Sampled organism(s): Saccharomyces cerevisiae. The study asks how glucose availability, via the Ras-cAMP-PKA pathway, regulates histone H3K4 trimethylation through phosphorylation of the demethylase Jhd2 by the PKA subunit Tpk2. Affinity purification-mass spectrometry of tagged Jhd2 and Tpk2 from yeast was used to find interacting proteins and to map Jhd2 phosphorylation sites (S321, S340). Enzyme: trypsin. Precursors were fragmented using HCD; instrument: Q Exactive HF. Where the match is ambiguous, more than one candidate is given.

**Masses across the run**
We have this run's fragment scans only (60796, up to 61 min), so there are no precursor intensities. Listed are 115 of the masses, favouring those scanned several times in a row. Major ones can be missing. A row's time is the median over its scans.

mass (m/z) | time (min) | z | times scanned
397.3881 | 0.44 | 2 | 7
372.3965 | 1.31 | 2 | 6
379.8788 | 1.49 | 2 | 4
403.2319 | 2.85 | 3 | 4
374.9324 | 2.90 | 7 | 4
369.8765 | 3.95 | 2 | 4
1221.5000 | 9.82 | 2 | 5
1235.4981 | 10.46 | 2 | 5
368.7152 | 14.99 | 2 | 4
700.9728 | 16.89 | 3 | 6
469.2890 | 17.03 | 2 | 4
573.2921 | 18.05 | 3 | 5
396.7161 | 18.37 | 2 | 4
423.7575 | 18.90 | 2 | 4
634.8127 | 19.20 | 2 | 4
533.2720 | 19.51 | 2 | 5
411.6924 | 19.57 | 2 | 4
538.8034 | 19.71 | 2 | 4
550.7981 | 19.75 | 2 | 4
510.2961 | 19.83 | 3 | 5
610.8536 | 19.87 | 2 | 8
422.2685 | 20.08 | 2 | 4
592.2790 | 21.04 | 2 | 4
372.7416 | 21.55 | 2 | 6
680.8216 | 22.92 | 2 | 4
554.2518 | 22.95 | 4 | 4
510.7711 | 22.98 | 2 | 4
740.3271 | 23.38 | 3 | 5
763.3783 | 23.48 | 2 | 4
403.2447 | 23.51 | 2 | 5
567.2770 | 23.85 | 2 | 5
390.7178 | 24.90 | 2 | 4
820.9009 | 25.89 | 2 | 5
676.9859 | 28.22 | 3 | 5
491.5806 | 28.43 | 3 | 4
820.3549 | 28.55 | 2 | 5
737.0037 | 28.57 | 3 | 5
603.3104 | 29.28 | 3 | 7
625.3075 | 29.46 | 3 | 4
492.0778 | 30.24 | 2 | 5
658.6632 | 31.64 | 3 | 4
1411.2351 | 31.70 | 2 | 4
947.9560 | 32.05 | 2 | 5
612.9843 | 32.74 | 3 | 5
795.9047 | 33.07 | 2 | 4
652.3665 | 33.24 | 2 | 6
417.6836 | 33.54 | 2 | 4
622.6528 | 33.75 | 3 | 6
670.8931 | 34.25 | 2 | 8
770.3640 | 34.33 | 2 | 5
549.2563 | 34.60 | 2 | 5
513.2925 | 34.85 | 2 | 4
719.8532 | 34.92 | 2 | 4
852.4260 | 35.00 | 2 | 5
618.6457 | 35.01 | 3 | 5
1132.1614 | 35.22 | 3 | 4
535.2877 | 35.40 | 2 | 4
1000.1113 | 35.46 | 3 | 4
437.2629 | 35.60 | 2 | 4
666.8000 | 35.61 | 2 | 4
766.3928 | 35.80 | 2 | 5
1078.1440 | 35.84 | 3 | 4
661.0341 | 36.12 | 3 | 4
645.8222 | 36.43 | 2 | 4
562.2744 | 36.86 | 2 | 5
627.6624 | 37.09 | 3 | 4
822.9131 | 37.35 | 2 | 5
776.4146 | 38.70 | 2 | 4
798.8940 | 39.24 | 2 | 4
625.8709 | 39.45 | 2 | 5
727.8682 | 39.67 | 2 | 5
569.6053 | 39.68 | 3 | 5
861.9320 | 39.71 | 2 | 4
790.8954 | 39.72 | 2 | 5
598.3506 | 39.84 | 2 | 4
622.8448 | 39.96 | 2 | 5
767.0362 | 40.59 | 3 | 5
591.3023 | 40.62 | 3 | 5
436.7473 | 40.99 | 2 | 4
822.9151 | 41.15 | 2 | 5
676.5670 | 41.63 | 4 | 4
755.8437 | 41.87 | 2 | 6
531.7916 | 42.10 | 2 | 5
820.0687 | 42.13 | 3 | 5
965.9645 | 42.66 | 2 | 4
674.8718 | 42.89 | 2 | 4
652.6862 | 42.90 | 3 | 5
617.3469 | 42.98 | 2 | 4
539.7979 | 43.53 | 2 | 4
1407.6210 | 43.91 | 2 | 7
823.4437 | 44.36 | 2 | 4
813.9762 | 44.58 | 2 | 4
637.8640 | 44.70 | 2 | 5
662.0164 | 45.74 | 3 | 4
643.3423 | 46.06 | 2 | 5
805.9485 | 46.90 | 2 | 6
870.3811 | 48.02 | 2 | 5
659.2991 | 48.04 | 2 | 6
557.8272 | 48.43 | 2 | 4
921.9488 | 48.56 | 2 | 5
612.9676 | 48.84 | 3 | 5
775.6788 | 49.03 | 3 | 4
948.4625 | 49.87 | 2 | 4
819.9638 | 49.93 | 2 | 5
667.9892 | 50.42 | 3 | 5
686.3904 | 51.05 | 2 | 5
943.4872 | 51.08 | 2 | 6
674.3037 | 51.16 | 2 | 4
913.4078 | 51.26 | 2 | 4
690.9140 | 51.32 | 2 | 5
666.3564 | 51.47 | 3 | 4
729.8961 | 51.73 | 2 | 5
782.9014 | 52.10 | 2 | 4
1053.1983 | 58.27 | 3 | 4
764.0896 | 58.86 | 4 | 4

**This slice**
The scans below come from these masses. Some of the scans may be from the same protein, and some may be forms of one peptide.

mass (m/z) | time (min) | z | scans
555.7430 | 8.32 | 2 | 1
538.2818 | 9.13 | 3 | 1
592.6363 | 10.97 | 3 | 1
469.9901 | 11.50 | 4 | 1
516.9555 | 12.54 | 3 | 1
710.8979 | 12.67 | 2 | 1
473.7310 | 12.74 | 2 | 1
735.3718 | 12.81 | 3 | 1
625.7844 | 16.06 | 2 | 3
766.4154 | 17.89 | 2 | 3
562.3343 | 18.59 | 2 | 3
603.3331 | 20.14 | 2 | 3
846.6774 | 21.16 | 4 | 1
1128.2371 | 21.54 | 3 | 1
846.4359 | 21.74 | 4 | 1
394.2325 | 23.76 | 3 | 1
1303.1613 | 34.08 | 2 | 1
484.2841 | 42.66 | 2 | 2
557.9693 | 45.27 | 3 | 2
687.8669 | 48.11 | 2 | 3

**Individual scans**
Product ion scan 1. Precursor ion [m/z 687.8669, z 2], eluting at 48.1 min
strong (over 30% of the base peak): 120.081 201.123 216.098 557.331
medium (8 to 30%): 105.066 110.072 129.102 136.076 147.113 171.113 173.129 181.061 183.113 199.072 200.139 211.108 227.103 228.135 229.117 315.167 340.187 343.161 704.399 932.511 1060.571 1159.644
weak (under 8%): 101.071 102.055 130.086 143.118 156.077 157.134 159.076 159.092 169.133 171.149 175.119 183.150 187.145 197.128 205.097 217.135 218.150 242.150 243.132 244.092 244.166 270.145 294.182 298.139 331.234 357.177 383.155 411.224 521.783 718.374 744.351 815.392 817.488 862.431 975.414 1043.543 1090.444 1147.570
Marked peaks: 147.113 y1; 218.150 y2; 331.234 y3; 557.331 y5; 704.399 y6; 817.488 y7; 932.511 y8; 1060.571 y9; 1159.644 y10; 216.098 b2; 315.167 b3; 129.102 y1-H2O; 130.086 y1-NH3; 200.139 y2-H2O; 201.123 y2-NH3; 1043.543 y9-NH3; 521.783 y9-H2O^2; 199.072 b2-NH3; 298.139 b3-NH3; 227.103 PE internal; 228.135 QV internal; 229.117 DI internal; 243.132 EL internal; 244.092 QD internal; 340.187 PEL internal; 343.161 VQD internal; 357.177 QDI internal; 411.224 PELA internal; 101.071 imm(Q); 102.055 imm(E); 120.081 imm(F)
Suggested sequence: SQVQDIFPELAK (99%)
Protein: Alanine--tRNA ligase, mitochondrial (ALA1, P40825)

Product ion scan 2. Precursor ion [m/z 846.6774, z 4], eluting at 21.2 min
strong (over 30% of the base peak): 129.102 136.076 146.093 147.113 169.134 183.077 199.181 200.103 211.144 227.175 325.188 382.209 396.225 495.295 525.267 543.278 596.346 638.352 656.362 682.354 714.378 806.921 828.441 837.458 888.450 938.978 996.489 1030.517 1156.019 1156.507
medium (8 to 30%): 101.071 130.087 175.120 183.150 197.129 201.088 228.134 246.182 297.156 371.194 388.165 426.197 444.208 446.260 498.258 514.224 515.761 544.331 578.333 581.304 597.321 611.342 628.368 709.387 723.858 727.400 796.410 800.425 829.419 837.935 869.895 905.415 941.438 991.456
Marked peaks: 175.120 y1; 796.410 y6; 1030.517 y8; 515.761 y8^2; 714.378 y12^2; 806.921 y14^2; 888.450 y15^2; 938.978 y16^2; 996.489 y17^2; 200.103 b2; 297.156 b3; 396.225 b4; 581.304 b6; 682.354 b7; 183.077 b2-NH3; 325.188 QPV internal; 382.209 QPVG internal; 596.346 PVGQTI internal; 101.071 imm(Q); 136.076 imm(Y)
Suggested sequence: AQPVGQTIQQQNVN[+0.9840]TYGQGVLQPHHDLQQR (85%); or other (15%)
Protein: cAMP-dependent protein kinase type 2 (TPK2, P06245)

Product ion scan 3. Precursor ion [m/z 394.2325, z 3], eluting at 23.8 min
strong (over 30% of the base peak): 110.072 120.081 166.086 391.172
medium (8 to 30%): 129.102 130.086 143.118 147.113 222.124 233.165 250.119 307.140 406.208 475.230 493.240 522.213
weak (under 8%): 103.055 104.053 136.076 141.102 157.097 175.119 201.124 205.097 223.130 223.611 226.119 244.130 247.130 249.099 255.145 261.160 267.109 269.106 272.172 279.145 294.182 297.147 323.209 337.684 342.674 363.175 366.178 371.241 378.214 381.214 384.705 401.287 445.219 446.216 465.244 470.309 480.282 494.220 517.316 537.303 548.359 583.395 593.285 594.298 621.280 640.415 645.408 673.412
Marked peaks: nothing assigned
Suggested sequence: no confident match

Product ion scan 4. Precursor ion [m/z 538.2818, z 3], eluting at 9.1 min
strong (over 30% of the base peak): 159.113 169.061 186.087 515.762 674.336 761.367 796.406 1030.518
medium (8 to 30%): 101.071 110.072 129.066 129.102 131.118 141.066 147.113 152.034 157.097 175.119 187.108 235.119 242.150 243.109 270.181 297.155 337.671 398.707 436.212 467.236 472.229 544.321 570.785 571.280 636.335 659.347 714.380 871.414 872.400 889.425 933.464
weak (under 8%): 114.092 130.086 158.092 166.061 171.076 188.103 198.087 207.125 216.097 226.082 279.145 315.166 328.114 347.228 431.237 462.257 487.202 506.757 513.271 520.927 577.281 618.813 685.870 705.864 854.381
Relative to scan 2, the neutral mass is about 1770.86 Da lighter. The peaks in common include scan 2's y1, y6, y8, y8^2 and y12^2.
Marked peaks: 175.119 y1; 431.237 y3; 544.321 y4; 659.347 y5; 796.406 y6; 398.707 y6^2; 933.464 y7; 467.236 y7^2; 1030.518 y8; 515.762 y8^2; 636.335 y10^2; 685.870 y11^2; 714.380 y12^2; 186.087 b2; 243.109 b3; 506.757 y8-H2O^2; 570.785 y9-H2O^2; 571.280 y9-NH3^2; 705.864 y12-NH3^2; 169.061 b2-NH3; 226.082 b3-NH3; 158.092 a2; 129.102 GV-CO internal; 157.097 GV internal; 207.125 PH-CO internal; 235.119 PH internal; 242.150 LQ internal; 270.181 GVL internal; 487.202 PHHD internal; 101.071 imm(Q); 110.072 imm(H)
Suggested sequence: GQGVLQPHHDLQQR (99%)
Protein: cAMP-dependent protein kinase type 2 (TPK2, P06245)

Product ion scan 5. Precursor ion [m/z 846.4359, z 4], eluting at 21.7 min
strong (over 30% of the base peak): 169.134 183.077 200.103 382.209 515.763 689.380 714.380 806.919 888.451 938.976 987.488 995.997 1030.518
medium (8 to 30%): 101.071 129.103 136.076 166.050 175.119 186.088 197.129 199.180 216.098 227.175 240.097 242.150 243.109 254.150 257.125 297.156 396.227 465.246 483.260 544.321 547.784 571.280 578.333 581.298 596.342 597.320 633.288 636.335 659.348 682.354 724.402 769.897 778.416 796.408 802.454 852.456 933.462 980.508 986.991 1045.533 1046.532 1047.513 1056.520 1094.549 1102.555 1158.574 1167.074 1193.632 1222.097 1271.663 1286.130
Relative to scan 2, this peptide measures about 0.97 Da lighter. The peaks in common include that scan's y1, y6, y8, y8^2, y12^2, y14^2, y15^2 and y16^2. Moved by the same mass, divided by the ion's charge: scan 2's y17^2 to 995.997.
Marked peaks: 175.119 y1; 544.321 y4; 659.348 y5; 796.408 y6; 933.462 y7; 1030.518 y8; 515.763 y8^2; 1158.574 y9; 1271.663 y10; 636.335 y10^2; 714.380 y12^2; 778.416 y13^2; 806.919 y14^2; 888.451 y15^2; 938.976 y16^2; 995.997 y17^2; 1045.533 y18^2; 1102.555 y19^2; 200.103 b2; 297.156 b3; 396.227 b4; 682.354 b7; 571.280 y9-NH3^2; 769.897 y13-NH3^2; 986.991 y17-H2O^2; 987.488 y17-NH3^2; 1222.097 y21-NH3^2; 1286.130 y22-NH3^2; 183.077 b2-NH3; 169.134 PV-CO internal; 186.088 GQ internal; 197.129 PV internal; 216.098 NT internal; 242.150 IQ internal; 243.109 QN internal; 254.150 PVG internal; 257.125 QQ internal; 382.209 QPVG internal; 483.260 PVGQT internal; 596.342 PVGQTI internal; 101.071 imm(Q); 136.076 imm(Y)
Suggested sequence: AQPVGQTIQQQNVNTYGQGVLQPHHDLQQR (90%)
Protein: cAMP-dependent protein kinase type 2 (TPK2, P06245)

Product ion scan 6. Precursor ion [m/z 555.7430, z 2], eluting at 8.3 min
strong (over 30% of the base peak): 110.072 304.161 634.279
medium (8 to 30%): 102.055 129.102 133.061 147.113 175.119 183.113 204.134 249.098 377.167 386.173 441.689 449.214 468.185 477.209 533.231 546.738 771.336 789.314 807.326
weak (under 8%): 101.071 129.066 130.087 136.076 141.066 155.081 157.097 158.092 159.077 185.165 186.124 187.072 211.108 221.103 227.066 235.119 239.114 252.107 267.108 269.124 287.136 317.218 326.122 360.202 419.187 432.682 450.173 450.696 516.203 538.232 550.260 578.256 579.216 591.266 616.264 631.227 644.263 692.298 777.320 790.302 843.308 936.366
Marked peaks: 175.119 y1; 304.161 y2; 419.187 y3; 533.231 y4; 634.279 y5; 771.336 y6; 386.173 y6^2; 450.696 y7^2; 211.108 b2; 477.209 b4; 578.256 b5; 692.298 b6; 807.326 b7; 936.366 b8; 158.092 y1-NH3; 287.136 y2-NH3; 516.203 y4-NH3; 616.264 y5-H2O; 377.167 y6-H2O^2; 441.689 y7-H2O^2; 789.314 b7-H2O; 790.302 b7-NH3; 183.113 a2; 449.214 a4; 550.260 a5; 546.738 precursor-H2O^2; 221.103 HT-H2O internal; 239.114 HT internal; 249.098 EH-H2O internal; 267.108 EH internal; 468.185 HTND internal; 101.071 imm(Q); 102.055 imm(E); 110.072 imm(H)
Suggested sequence: [-17.0265]-QVEHTNDER (99%)
Protein: cAMP-dependent protein kinase type 2 (TPK2, P06245) (or a close relative)

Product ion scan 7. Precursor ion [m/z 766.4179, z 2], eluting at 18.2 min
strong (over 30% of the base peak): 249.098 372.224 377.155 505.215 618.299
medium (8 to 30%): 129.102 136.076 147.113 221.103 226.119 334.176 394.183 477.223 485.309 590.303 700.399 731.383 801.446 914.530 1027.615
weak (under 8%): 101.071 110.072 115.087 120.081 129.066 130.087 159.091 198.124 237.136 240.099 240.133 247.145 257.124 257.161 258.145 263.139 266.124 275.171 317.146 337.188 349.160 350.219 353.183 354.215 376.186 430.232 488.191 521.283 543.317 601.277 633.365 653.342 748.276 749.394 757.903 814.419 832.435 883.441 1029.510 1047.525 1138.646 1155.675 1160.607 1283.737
Marked peaks: 147.113 y1; 275.171 y2; 372.224 y3; 485.309 y4; 700.399 y6; 801.446 y7; 914.530 y8; 1027.615 y9; 1155.675 y10; 1283.737 y11; 249.098 b2; 377.155 b3; 505.215 b4; 618.299 b5; 731.383 b6; 832.435 b7; 1047.525 b9; 1160.607 b10; 129.102 y1-H2O; 130.087 y1-NH3; 257.161 y2-H2O; 258.145 y2-NH3; 354.215 y3-H2O; 1138.646 y10-NH3; 633.365 y11-H2O^2; 488.191 b4-NH3; 601.277 b5-NH3; 814.419 b7-H2O; 1029.510 b9-H2O; 221.103 a2; 349.160 a3; 477.223 a4; 590.303 a5; 757.903 precursor-NH3^2; 198.124 PQ-CO internal; 226.119 PQ internal; 257.124 QQ internal; 266.124 HQ internal; 317.146 TSQ internal; 394.183 HQQ internal; 430.232 LTSQ internal; 101.071 imm(Q); 110.072 imm(H)
Suggested sequence: [-17.0265]-QHQQLLTSQLPQK (99%)
Protein: cAMP-dependent protein kinase type 2 (TPK2, P06245)

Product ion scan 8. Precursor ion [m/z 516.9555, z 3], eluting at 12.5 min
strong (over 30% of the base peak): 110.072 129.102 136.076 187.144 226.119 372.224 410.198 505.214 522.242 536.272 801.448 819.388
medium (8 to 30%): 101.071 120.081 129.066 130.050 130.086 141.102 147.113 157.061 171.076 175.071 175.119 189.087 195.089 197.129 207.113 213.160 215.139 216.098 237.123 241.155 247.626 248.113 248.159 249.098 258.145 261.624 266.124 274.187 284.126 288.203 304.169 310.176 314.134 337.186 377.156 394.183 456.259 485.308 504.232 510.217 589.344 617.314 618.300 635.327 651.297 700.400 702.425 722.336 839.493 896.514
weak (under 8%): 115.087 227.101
Compared with scan 7, the neutral mass is about 17.02 Da heavier. Recurring here: scan 7's y1, y3, y4, y6 and y7. Shifted by that mass: scan 7's b2 to 266.124, b3 to 394.183, b4 to 522.242, b5 to 635.327.
Marked peaks: 147.113 y1; 372.224 y3; 485.308 y4; 700.400 y6; 801.448 y7; 266.124 b2; 394.183 b3; 522.242 b4; 261.624 b4^2; 635.327 b5; 129.102 y1-H2O; 130.086 y1-NH3; 258.145 y2-NH3; 896.514 y8-H2O; 248.113 b2-H2O; 249.098 b2-NH3; 377.156 b3-NH3; 504.232 b4-H2O; 505.214 b4-NH3; 617.314 b5-H2O; 618.300 b5-NH3; 101.071 a1; 171.076 TS-H2O internal; 187.144 LT-CO internal; 189.087 TS internal; 197.129 LT-H2O internal; 215.139 LT internal; 216.098 SQ internal; 226.119 PQ internal; 110.072 imm(H)
Suggested sequence: QHQQLLTSQLPQK (99%)
Protein: cAMP-dependent protein kinase type 2 (TPK2, P06245)

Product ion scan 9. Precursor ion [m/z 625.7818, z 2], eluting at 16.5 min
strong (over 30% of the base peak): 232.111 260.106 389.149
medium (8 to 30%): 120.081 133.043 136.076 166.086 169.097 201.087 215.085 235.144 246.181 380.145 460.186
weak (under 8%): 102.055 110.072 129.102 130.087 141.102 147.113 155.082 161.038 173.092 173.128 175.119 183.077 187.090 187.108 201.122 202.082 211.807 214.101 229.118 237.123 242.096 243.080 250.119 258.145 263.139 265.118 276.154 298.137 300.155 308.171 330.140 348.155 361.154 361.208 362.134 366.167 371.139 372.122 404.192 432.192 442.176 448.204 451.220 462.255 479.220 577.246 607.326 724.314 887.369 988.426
Marked peaks: 147.113 y1; 276.154 y2; 448.204 y4; 577.246 y5; 724.314 y6; 887.369 y7; 988.426 y8; 263.139 b2; 129.102 y1-H2O; 130.087 y1-NH3; 258.145 y2-H2O; 235.144 a2; 102.055 imm(E); 120.081 imm(F); 136.076 imm(Y)
Suggested sequence: YVTYFEGDEK (90%)
Protein: Alanine--tRNA ligase, mitochondrial (ALA1, P40825)

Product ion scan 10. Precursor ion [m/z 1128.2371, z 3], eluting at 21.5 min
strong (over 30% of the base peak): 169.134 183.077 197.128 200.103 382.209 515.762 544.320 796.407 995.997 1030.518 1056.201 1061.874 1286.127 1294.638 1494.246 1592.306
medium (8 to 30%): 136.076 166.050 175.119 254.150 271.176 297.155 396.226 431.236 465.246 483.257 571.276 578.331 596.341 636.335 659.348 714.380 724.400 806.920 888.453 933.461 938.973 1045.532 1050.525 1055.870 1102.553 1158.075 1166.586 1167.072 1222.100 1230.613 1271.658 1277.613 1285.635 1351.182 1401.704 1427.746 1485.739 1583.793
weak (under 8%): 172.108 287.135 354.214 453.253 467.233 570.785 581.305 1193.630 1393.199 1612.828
The same neutral mass as scan 5, at another charge and at about the same time. Shared peaks include that scan's y10^2, y12^2, y14^2, y15^2, y16^2, y17^2, y18^2 and y19^2.
Marked peaks: 175.119 y1; 431.236 y3; 544.320 y4; 659.348 y5; 796.407 y6; 933.461 y7; 467.233 y7^2; 1030.518 y8; 515.762 y8^2; 1271.658 y10; 636.335 y10^2; 1427.746 y12; 714.380 y12^2; 1612.828 y14; 806.920 y14^2; 888.453 y15^2; 938.973 y16^2; 995.997 y17^2; 1045.532 y18^2; 1102.553 y19^2; 1166.586 y20^2; 1230.613 y21^2; 1294.638 y22^2; 1351.182 y23^2; 1401.704 y24^2; 1494.246 y26^2; 1592.306 y28^2; 1061.874 y28^3; 200.103 b2; 297.155 b3; 396.226 b4; 581.305 b6; 570.785 y9-H2O^2; 571.276 y9-NH3^2; 1158.075 y20-NH3^2; 1222.100 y21-NH3^2; 1286.127 y22-NH3^2; 1393.199 y24-NH3^2; 1485.739 y26-NH3^2; 1583.793 y28-NH3^2; 183.077 b2-NH3; 1285.635 b24-NH3^2; 172.108 a2; 169.134 PV-CO internal; 197.128 PV internal; 254.150 PVG internal; 287.135 GQT internal; 382.209 QPVG internal; 483.257 PVGQT internal; 596.341 PVGQTI internal; 136.076 imm(Y)
Suggested sequence: AQPVGQTIQQQNVNTYGQGVLQPHHDLQQR (99%)
Protein: cAMP-dependent protein kinase type 2 (TPK2, P06245)

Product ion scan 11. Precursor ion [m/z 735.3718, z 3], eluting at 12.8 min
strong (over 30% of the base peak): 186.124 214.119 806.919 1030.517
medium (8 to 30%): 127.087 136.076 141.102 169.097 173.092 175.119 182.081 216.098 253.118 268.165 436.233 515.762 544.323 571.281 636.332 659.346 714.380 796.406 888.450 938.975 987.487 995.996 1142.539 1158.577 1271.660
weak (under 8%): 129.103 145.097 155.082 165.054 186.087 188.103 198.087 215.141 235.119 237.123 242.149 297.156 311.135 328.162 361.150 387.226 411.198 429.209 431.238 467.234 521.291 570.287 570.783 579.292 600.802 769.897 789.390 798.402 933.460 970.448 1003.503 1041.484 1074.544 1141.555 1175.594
Relative to scan 4, the neutral mass is about 591.27 Da heavier. Shared peaks include that scan's y4, y5, y6, y7^2, y8, y8^2, y10^2 and y12^2.
Marked peaks: 175.119 y1; 431.238 y3; 544.323 y4; 659.346 y5; 796.406 y6; 467.234 y7^2; 1030.517 y8; 515.762 y8^2; 1158.577 y9; 636.332 y10^2; 714.380 y12^2; 806.919 y14^2; 888.450 y15^2; 938.975 y16^2; 995.996 y17^2; 214.119 b2; 328.162 b3; 429.209 b4; 1141.555 y9-NH3; 570.783 y9-H2O^2; 571.281 y9-NH3^2; 769.897 y13-NH3^2; 798.402 y14-NH3^2; 987.487 y17-NH3^2; 311.135 b3-NH3; 411.198 b4-H2O; 186.124 a2; 186.087 GQ internal; 188.103 NT-CO internal; 198.087 NT-H2O internal; 216.098 NT internal; 235.119 PH internal; 242.149 LQ internal; 136.076 imm(Y)
Suggested sequence: NVNTYGQGVLQPHHDLQQR (99%)
Protein: cAMP-dependent protein kinase type 2 (TPK2, P06245)

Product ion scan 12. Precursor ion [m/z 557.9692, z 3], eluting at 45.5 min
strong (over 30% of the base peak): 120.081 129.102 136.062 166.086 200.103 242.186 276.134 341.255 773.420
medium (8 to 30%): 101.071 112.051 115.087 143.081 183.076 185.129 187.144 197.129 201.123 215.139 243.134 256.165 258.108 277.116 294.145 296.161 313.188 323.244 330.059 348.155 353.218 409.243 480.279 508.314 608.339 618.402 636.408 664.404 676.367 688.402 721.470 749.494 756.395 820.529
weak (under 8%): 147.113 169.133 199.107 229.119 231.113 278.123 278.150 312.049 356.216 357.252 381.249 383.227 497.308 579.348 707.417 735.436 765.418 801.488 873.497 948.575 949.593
Marked peaks: 147.113 y1; 357.252 y3; 688.402 y6; 801.488 y7; 765.418 y14^2; 143.081 b2; 258.108 b3; 129.102 y1-H2O; 242.186 y2-H2O; 115.087 a2; 120.081 imm(F)
Suggested sequence: AADLDAADKLPFSPIK (80%); or other (20%)
Protein: Alanine--tRNA ligase, mitochondrial (ALA1, P40825), if the peptide is right

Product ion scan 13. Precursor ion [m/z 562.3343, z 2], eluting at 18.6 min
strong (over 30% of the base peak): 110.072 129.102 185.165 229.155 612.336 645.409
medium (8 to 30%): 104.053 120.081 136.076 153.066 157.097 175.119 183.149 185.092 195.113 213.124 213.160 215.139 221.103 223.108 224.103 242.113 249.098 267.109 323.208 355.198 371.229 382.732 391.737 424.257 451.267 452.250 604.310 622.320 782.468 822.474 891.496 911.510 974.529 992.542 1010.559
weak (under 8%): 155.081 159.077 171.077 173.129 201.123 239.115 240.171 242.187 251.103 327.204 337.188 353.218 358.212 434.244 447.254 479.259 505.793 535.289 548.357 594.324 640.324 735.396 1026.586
Marked peaks: 175.119 y1; 548.357 y4; 645.409 y5; 323.208 y5^2; 782.468 y6; 391.737 y6^2; 911.510 y7; 505.793 y8^2; 213.160 b2; 479.259 b4; 447.254 y7-H2O^2; 185.165 a2; 451.267 a4; 358.212 PFL internal; 110.072 imm(H); 120.081 imm(F)
Suggested sequence: LVEHPFLIR (99%)
Protein: cAMP-dependent protein kinase type 2 (TPK2, P06245)

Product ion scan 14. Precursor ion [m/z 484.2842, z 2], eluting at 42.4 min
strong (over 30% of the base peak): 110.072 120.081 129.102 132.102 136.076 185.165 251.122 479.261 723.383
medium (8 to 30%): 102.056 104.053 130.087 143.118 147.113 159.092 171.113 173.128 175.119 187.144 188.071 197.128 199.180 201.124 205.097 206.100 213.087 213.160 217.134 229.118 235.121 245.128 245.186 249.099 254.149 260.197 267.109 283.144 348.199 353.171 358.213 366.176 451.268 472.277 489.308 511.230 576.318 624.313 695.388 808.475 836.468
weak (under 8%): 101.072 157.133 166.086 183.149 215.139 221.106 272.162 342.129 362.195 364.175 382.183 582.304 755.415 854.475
Compared with scan 13, this peptide measures about 156.10 Da lighter. The peaks in common include that scan's b2 and b4. Moved by the same mass: that scan's y5 to 489.308 (y4 here), y7 to 755.415 (y6 here).
Marked peaks: 132.102 y1; 245.186 y2; 489.308 y4; 755.415 y6; 854.475 y7; 213.160 b2; 479.261 b4; 576.318 b5; 723.383 b6; 362.195 b6^2; 836.468 b7; 185.165 a2; 451.268 a4; 695.388 a6; 808.475 a7; 358.213 PFL internal; 366.176 VEH internal; 511.230 EHPF internal; 102.056 imm(E); 110.072 imm(H); 120.081 imm(F)
Suggested sequence: LVEHPFLI (98%)
Protein: cAMP-dependent protein kinase type 2 (TPK2, P06245)

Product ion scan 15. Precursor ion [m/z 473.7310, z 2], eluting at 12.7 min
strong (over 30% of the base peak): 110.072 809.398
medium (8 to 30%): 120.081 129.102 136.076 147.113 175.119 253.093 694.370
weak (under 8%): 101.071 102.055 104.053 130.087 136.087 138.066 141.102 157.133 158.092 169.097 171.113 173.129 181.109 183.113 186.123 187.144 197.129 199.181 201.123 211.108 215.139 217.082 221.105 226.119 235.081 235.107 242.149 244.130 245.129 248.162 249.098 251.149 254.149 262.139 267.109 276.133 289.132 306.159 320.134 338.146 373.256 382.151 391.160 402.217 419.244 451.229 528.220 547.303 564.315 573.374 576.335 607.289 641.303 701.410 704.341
Marked peaks: 175.119 y1; 306.159 y2; 419.244 y3; 547.303 y4; 694.370 y5; 809.398 y6; 253.093 b2; 528.220 b4; 641.303 b5; 158.092 y1-NH3; 289.132 y2-NH3; 402.217 y3-NH3; 235.081 b2-H2O; 382.151 b3-H2O; 242.149 QI internal; 245.129 IM internal; 276.133 FQ internal; 391.160 DFQ internal; 101.071 imm(Q); 104.053 imm(M); 110.072 imm(H); 120.081 imm(F)
Suggested sequence: HDFQIMR (99%)
Protein: cAMP-dependent protein kinase type 2 (TPK2, P06245)

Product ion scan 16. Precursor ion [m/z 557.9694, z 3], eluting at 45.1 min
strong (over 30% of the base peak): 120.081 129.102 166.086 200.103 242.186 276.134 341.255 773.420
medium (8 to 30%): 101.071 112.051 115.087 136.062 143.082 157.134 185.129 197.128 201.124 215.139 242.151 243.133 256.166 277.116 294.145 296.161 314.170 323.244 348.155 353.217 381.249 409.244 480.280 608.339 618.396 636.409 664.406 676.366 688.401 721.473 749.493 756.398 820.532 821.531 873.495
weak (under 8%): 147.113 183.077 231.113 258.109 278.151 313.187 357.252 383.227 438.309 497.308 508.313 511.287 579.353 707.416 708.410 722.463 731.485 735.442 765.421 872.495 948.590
Marked peaks: 147.113 y1; 357.252 y3; 688.401 y6; 765.421 y14^2; 143.082 b2; 258.109 b3; 129.102 y1-H2O; 242.186 y2-H2O; 115.087 a2; 120.081 imm(F)
Suggested sequence: AADLDAADKLPFSPIK (45%); or other (55%)
Protein: Alanine--tRNA ligase, mitochondrial (ALA1, P40825), if the peptide is right

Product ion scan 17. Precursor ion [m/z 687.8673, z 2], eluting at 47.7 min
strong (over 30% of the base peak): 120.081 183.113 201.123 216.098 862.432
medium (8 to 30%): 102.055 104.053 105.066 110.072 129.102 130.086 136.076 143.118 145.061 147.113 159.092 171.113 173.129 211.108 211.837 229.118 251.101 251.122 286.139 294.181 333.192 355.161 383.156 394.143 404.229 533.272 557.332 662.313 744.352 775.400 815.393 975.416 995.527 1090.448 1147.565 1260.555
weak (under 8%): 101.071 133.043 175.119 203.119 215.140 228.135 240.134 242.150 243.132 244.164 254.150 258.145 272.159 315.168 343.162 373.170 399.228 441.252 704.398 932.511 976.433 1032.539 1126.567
The same precursor as scan 1 and at about the same time. Recurring here: that scan's b2, b3, y1, y5, y6 and y8.
Marked peaks: 147.113 y1; 557.332 y5; 704.398 y6; 932.511 y8; 216.098 b2; 315.168 b3; 129.102 y1-H2O; 130.086 y1-NH3; 201.123 y2-NH3; 343.162 VQD internal; 101.071 imm(Q); 102.055 imm(E); 120.081 imm(F)
Suggested sequence: SQVQDIFPELAK (99%)
Protein: Alanine--tRNA ligase, mitochondrial (ALA1, P40825)

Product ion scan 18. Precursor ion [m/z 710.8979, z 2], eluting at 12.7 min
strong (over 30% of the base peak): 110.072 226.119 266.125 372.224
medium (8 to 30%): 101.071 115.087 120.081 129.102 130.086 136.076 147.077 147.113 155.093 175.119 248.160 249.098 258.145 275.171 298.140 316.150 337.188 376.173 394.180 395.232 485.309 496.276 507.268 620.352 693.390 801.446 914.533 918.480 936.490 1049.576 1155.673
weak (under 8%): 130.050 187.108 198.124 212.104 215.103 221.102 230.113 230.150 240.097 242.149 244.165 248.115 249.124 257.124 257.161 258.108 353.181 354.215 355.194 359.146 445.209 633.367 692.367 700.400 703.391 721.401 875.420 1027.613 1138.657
Relative to scan 8, the neutral mass is about 128.06 Da lighter. Recurring here: scan 8's y1, y3, y4, y6 and y7. Moved by the same mass: scan 8's b3 to 266.125 (b2 here), b4 to 394.180 (b3 here), b5 to 507.268 (b4 here).
Marked peaks: 147.113 y1; 275.171 y2; 372.224 y3; 485.309 y4; 700.400 y6; 801.446 y7; 914.533 y8; 1027.613 y9; 1155.673 y10; 266.125 b2; 394.180 b3; 507.268 b4; 620.352 b5; 721.401 b6; 936.490 b8; 1049.576 b9; 129.102 y1-H2O; 130.086 y1-NH3; 257.161 y2-H2O; 258.145 y2-NH3; 354.215 y3-H2O; 355.194 y3-NH3; 633.367 y11-H2O^2; 248.115 b2-H2O; 249.098 b2-NH3; 376.173 b3-H2O; 703.391 b6-H2O; 918.480 b8-H2O; 198.124 PQ-CO internal; 226.119 PQ internal; 242.149 QL internal; 257.124 QQ internal; 101.071 imm(Q); 110.072 imm(H)
Suggested sequence: HQQLLTSQLPQK (99%)
Protein: cAMP-dependent protein kinase type 2 (TPK2, P06245)

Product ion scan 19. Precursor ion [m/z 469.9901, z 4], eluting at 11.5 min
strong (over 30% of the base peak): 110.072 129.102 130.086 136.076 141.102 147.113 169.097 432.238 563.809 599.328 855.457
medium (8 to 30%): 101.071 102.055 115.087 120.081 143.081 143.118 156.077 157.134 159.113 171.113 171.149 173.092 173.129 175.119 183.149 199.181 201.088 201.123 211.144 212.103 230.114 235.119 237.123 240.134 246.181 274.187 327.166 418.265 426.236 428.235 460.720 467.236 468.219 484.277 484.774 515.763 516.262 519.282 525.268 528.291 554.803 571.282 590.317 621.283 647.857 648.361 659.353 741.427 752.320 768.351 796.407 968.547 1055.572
Relative to scan 4, this peptide measures about 264.11 Da heavier. Shared peaks include scan 4's y1, y5, y6, y7^2 and y8^2.
Marked peaks: 175.119 y1; 659.353 y5; 796.407 y6; 467.236 y7^2; 515.763 y8^2; 571.282 y9-NH3^2; 237.123 a2; 101.071 imm(Q); 110.072 imm(H); 136.076 imm(Y); 516.262 y8^2 M+1
Suggested sequence: TYGQGVLQPHHDLQQR (85%); or other (15%)
Protein: cAMP-dependent protein kinase type 2 (TPK2, P06245)

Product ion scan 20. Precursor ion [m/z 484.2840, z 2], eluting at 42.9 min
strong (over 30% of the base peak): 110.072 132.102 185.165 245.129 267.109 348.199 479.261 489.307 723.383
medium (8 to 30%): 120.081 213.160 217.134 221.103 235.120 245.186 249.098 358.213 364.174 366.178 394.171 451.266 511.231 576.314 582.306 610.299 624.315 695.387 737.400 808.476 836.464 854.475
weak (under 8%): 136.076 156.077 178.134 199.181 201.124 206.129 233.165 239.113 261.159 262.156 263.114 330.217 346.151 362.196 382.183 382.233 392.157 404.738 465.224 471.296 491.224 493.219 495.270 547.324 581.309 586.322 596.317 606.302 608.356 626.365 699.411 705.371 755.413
Same precursor as scan 14 and at about the same time. The peaks in common include scan 14's b6, b6^2, b7, y1, y2, y4, y6 and y7.
Marked peaks: 132.102 y1; 245.186 y2; 489.307 y4; 626.365 y5; 755.413 y6; 854.475 y7; 213.160 b2; 479.261 b4; 576.314 b5; 723.383 b6; 362.196 b6^2; 836.464 b7; 471.296 y4-H2O; 737.400 y6-H2O; 705.371 b6-H2O; 185.165 a2; 451.266 a4; 695.387 a6; 808.476 a7; 217.134 PF-CO internal; 233.165 FL-CO internal; 235.120 HP internal; 239.113 EH-CO internal; 245.129 PF internal; 249.098 EH-H2O internal; 261.159 FL internal; 267.109 EH internal; 358.213 PFL internal; 366.178 VEH internal; 495.270 HPFL internal; 511.231 EHPF internal; 110.072 imm(H); 120.081 imm(F)
Suggested sequence: LVEHPFLI (99%)
Protein: cAMP-dependent protein kinase type 2 (TPK2, P06245)

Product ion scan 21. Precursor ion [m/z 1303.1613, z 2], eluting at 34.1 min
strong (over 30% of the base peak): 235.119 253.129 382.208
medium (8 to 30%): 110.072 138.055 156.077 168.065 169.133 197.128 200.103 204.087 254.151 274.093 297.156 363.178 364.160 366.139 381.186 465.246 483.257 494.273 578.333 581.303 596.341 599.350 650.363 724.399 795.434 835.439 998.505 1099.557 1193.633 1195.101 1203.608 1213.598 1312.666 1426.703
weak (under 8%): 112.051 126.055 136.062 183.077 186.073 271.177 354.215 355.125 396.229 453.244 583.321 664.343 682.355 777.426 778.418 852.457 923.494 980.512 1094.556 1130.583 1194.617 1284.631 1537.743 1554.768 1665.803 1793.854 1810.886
Compared with scan 10, this peptide measures about 777.38 Da lighter. Recurring here: scan 10's b2, b3, b4 and b6. Shifted by that mass: that scan's y7 to 156.077 (y1 here), y8 to 253.129 (y2 here), y10 to 494.273 (y4 here), y12 to 650.363 (y6 here), y14 to 835.439 (y8 here).
Marked peaks: 156.077 y1; 253.129 y2; 381.186 y3; 494.273 y4; 650.363 y6; 778.418 y7; 835.439 y8; 998.505 y9; 1099.557 y10; 1213.598 y11; 1312.666 y12; 1426.703 y13; 1554.768 y14; 1810.886 y16; 1203.608 y22^2; 200.103 b2; 297.156 b3; 396.229 b4; 453.244 b5; 581.303 b6; 682.355 b7; 795.434 b8; 923.494 b9; 235.119 y2-H2O; 363.178 y3-H2O; 364.160 y3-NH3; 1537.743 y14-NH3; 1665.803 y15-NH3; 1793.854 y16-NH3; 1194.617 y22-H2O^2; 1195.101 y22-NH3^2; 183.077 b2-NH3; 664.343 b7-H2O; 777.426 b8-H2O; 169.133 PV-CO internal; 197.128 PV internal; 254.151 PVG internal; 382.208 QPVG internal; 483.257 PVGQT internal; 596.341 PVGQTI internal; 110.072 imm(H)
Suggested sequence: AQPVGQTIQQQNVNTYGQGVLQPH (99%)
Protein: cAMP-dependent protein kinase type 2 (TPK2, P06245)

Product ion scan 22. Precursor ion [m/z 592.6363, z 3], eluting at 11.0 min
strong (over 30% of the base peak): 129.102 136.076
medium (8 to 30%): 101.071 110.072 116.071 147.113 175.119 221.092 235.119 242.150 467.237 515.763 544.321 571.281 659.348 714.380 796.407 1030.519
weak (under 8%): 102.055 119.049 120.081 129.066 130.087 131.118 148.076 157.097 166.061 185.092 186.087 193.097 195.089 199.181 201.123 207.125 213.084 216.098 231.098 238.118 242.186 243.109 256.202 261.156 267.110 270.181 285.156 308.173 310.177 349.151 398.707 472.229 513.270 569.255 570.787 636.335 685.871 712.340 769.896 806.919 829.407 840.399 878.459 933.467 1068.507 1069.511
Relative to scan 19, the neutral mass is about 101.04 Da lighter. Shared peaks include that scan's y1, y5, y6, y7^2 and y8^2.
Marked peaks: 175.119 y1; 544.321 y4; 659.348 y5; 796.407 y6; 398.707 y6^2; 933.467 y7; 467.237 y7^2; 1030.519 y8; 515.763 y8^2; 636.335 y10^2; 685.871 y11^2; 714.380 y12^2; 806.919 y14^2; 221.092 b2; 349.151 b3; 570.787 y9-H2O^2; 571.281 y9-NH3^2; 769.896 y13-NH3^2; 193.097 a2; 129.102 GV-CO internal; 157.097 GV internal; 186.087 GQ internal; 207.125 PH-CO internal; 235.119 PH internal; 242.150 LQ internal; 243.109 GQG internal; 270.181 GVL internal; 285.156 QGV internal; 101.071 imm(Q); 110.072 imm(H); 136.076 imm(Y)
Suggested sequence: YGQGVLQPHHDLQQR (99%)
Protein: cAMP-dependent protein kinase type 2 (TPK2, P06245)

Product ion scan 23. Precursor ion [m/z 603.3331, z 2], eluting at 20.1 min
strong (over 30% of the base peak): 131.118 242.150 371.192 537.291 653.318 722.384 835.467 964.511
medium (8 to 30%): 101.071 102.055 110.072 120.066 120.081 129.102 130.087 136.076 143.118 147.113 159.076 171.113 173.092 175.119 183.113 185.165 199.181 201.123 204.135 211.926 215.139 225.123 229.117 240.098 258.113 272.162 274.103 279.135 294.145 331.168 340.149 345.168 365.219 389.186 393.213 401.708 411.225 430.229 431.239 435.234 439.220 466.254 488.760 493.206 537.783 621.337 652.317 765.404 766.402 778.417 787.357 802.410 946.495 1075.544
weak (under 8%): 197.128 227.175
Marked peaks: 279.135 y2; 435.234 y3; 621.337 y5; 722.384 y6; 835.467 y7; 964.511 y8; 242.150 b2; 371.192 b3; 946.495 y8-H2O; 1075.544 y9-NH3; 537.783 y9-H2O^2; 225.123 b2-NH3; 101.071 imm(Q); 102.055 imm(E); 136.076 imm(Y)
Suggested sequence: IQEITSVRPY (90%)
Protein: Alanine--tRNA ligase, mitochondrial (ALA1, P40825)

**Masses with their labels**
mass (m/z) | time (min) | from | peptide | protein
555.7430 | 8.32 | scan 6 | [-17.0265]-QVEHTNDER | TPK2 (or a close relative)
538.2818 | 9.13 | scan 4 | GQGVLQPHHDLQQR | TPK2
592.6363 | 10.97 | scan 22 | YGQGVLQPHHDLQQR | TPK2
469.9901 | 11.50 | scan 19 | TYGQGVLQPHHDLQQR | TPK2
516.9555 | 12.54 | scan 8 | QHQQLLTSQLPQK | TPK2
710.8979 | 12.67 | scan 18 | HQQLLTSQLPQK | TPK2
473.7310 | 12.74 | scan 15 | HDFQIMR | TPK2
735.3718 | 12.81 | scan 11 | NVNTYGQGVLQPHHDLQQR | TPK2
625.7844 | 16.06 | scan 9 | YVTYFEGDEK | ALA1
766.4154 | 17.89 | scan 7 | [-17.0265]-QHQQLLTSQLPQK | TPK2
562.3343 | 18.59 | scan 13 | LVEHPFLIR | TPK2
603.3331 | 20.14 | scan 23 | IQEITSVRPY | ALA1
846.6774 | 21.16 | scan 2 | AQPVGQTIQQQNVN[+0.9840]TYGQGVLQPHHDLQQR | TPK2
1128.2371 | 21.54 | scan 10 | AQPVGQTIQQQNVNTYGQGVLQPHHDLQQR | TPK2
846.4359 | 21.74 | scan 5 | AQPVGQTIQQQNVNTYGQGVLQPHHDLQQR | TPK2
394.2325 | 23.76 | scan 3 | unknown | -
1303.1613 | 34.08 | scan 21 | AQPVGQTIQQQNVNTYGQGVLQPH | TPK2
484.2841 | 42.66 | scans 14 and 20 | LVEHPFLI | TPK2
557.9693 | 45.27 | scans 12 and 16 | AADLDAADKLPFSPIK (uncertain) | ALA1, if the peptide is right
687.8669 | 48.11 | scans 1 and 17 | SQVQDIFPELAK | ALA1

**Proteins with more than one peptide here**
- Scans 1, 9, 17 and 23: 3 peptides of Alanine--tRNA ligase, mitochondrial (ALA1, P40825). These scans cover residues 163-172, 299-308 and 385-396 of its 983 residues. Scans 12 and 16 may belong here too.
- Scans 2, 4, 5, 6, 7, 8, 10, 11, 13, 14, 15, 18, 19, 20, 21 and 22: 12 peptides of cAMP-dependent protein kinase type 2 (TPK2, P06245). These scans cover residues 8-37, 45-57, 68-74, 111-119 and 124-132 of its 380 residues. 1 of the peptides could also come from a close relative.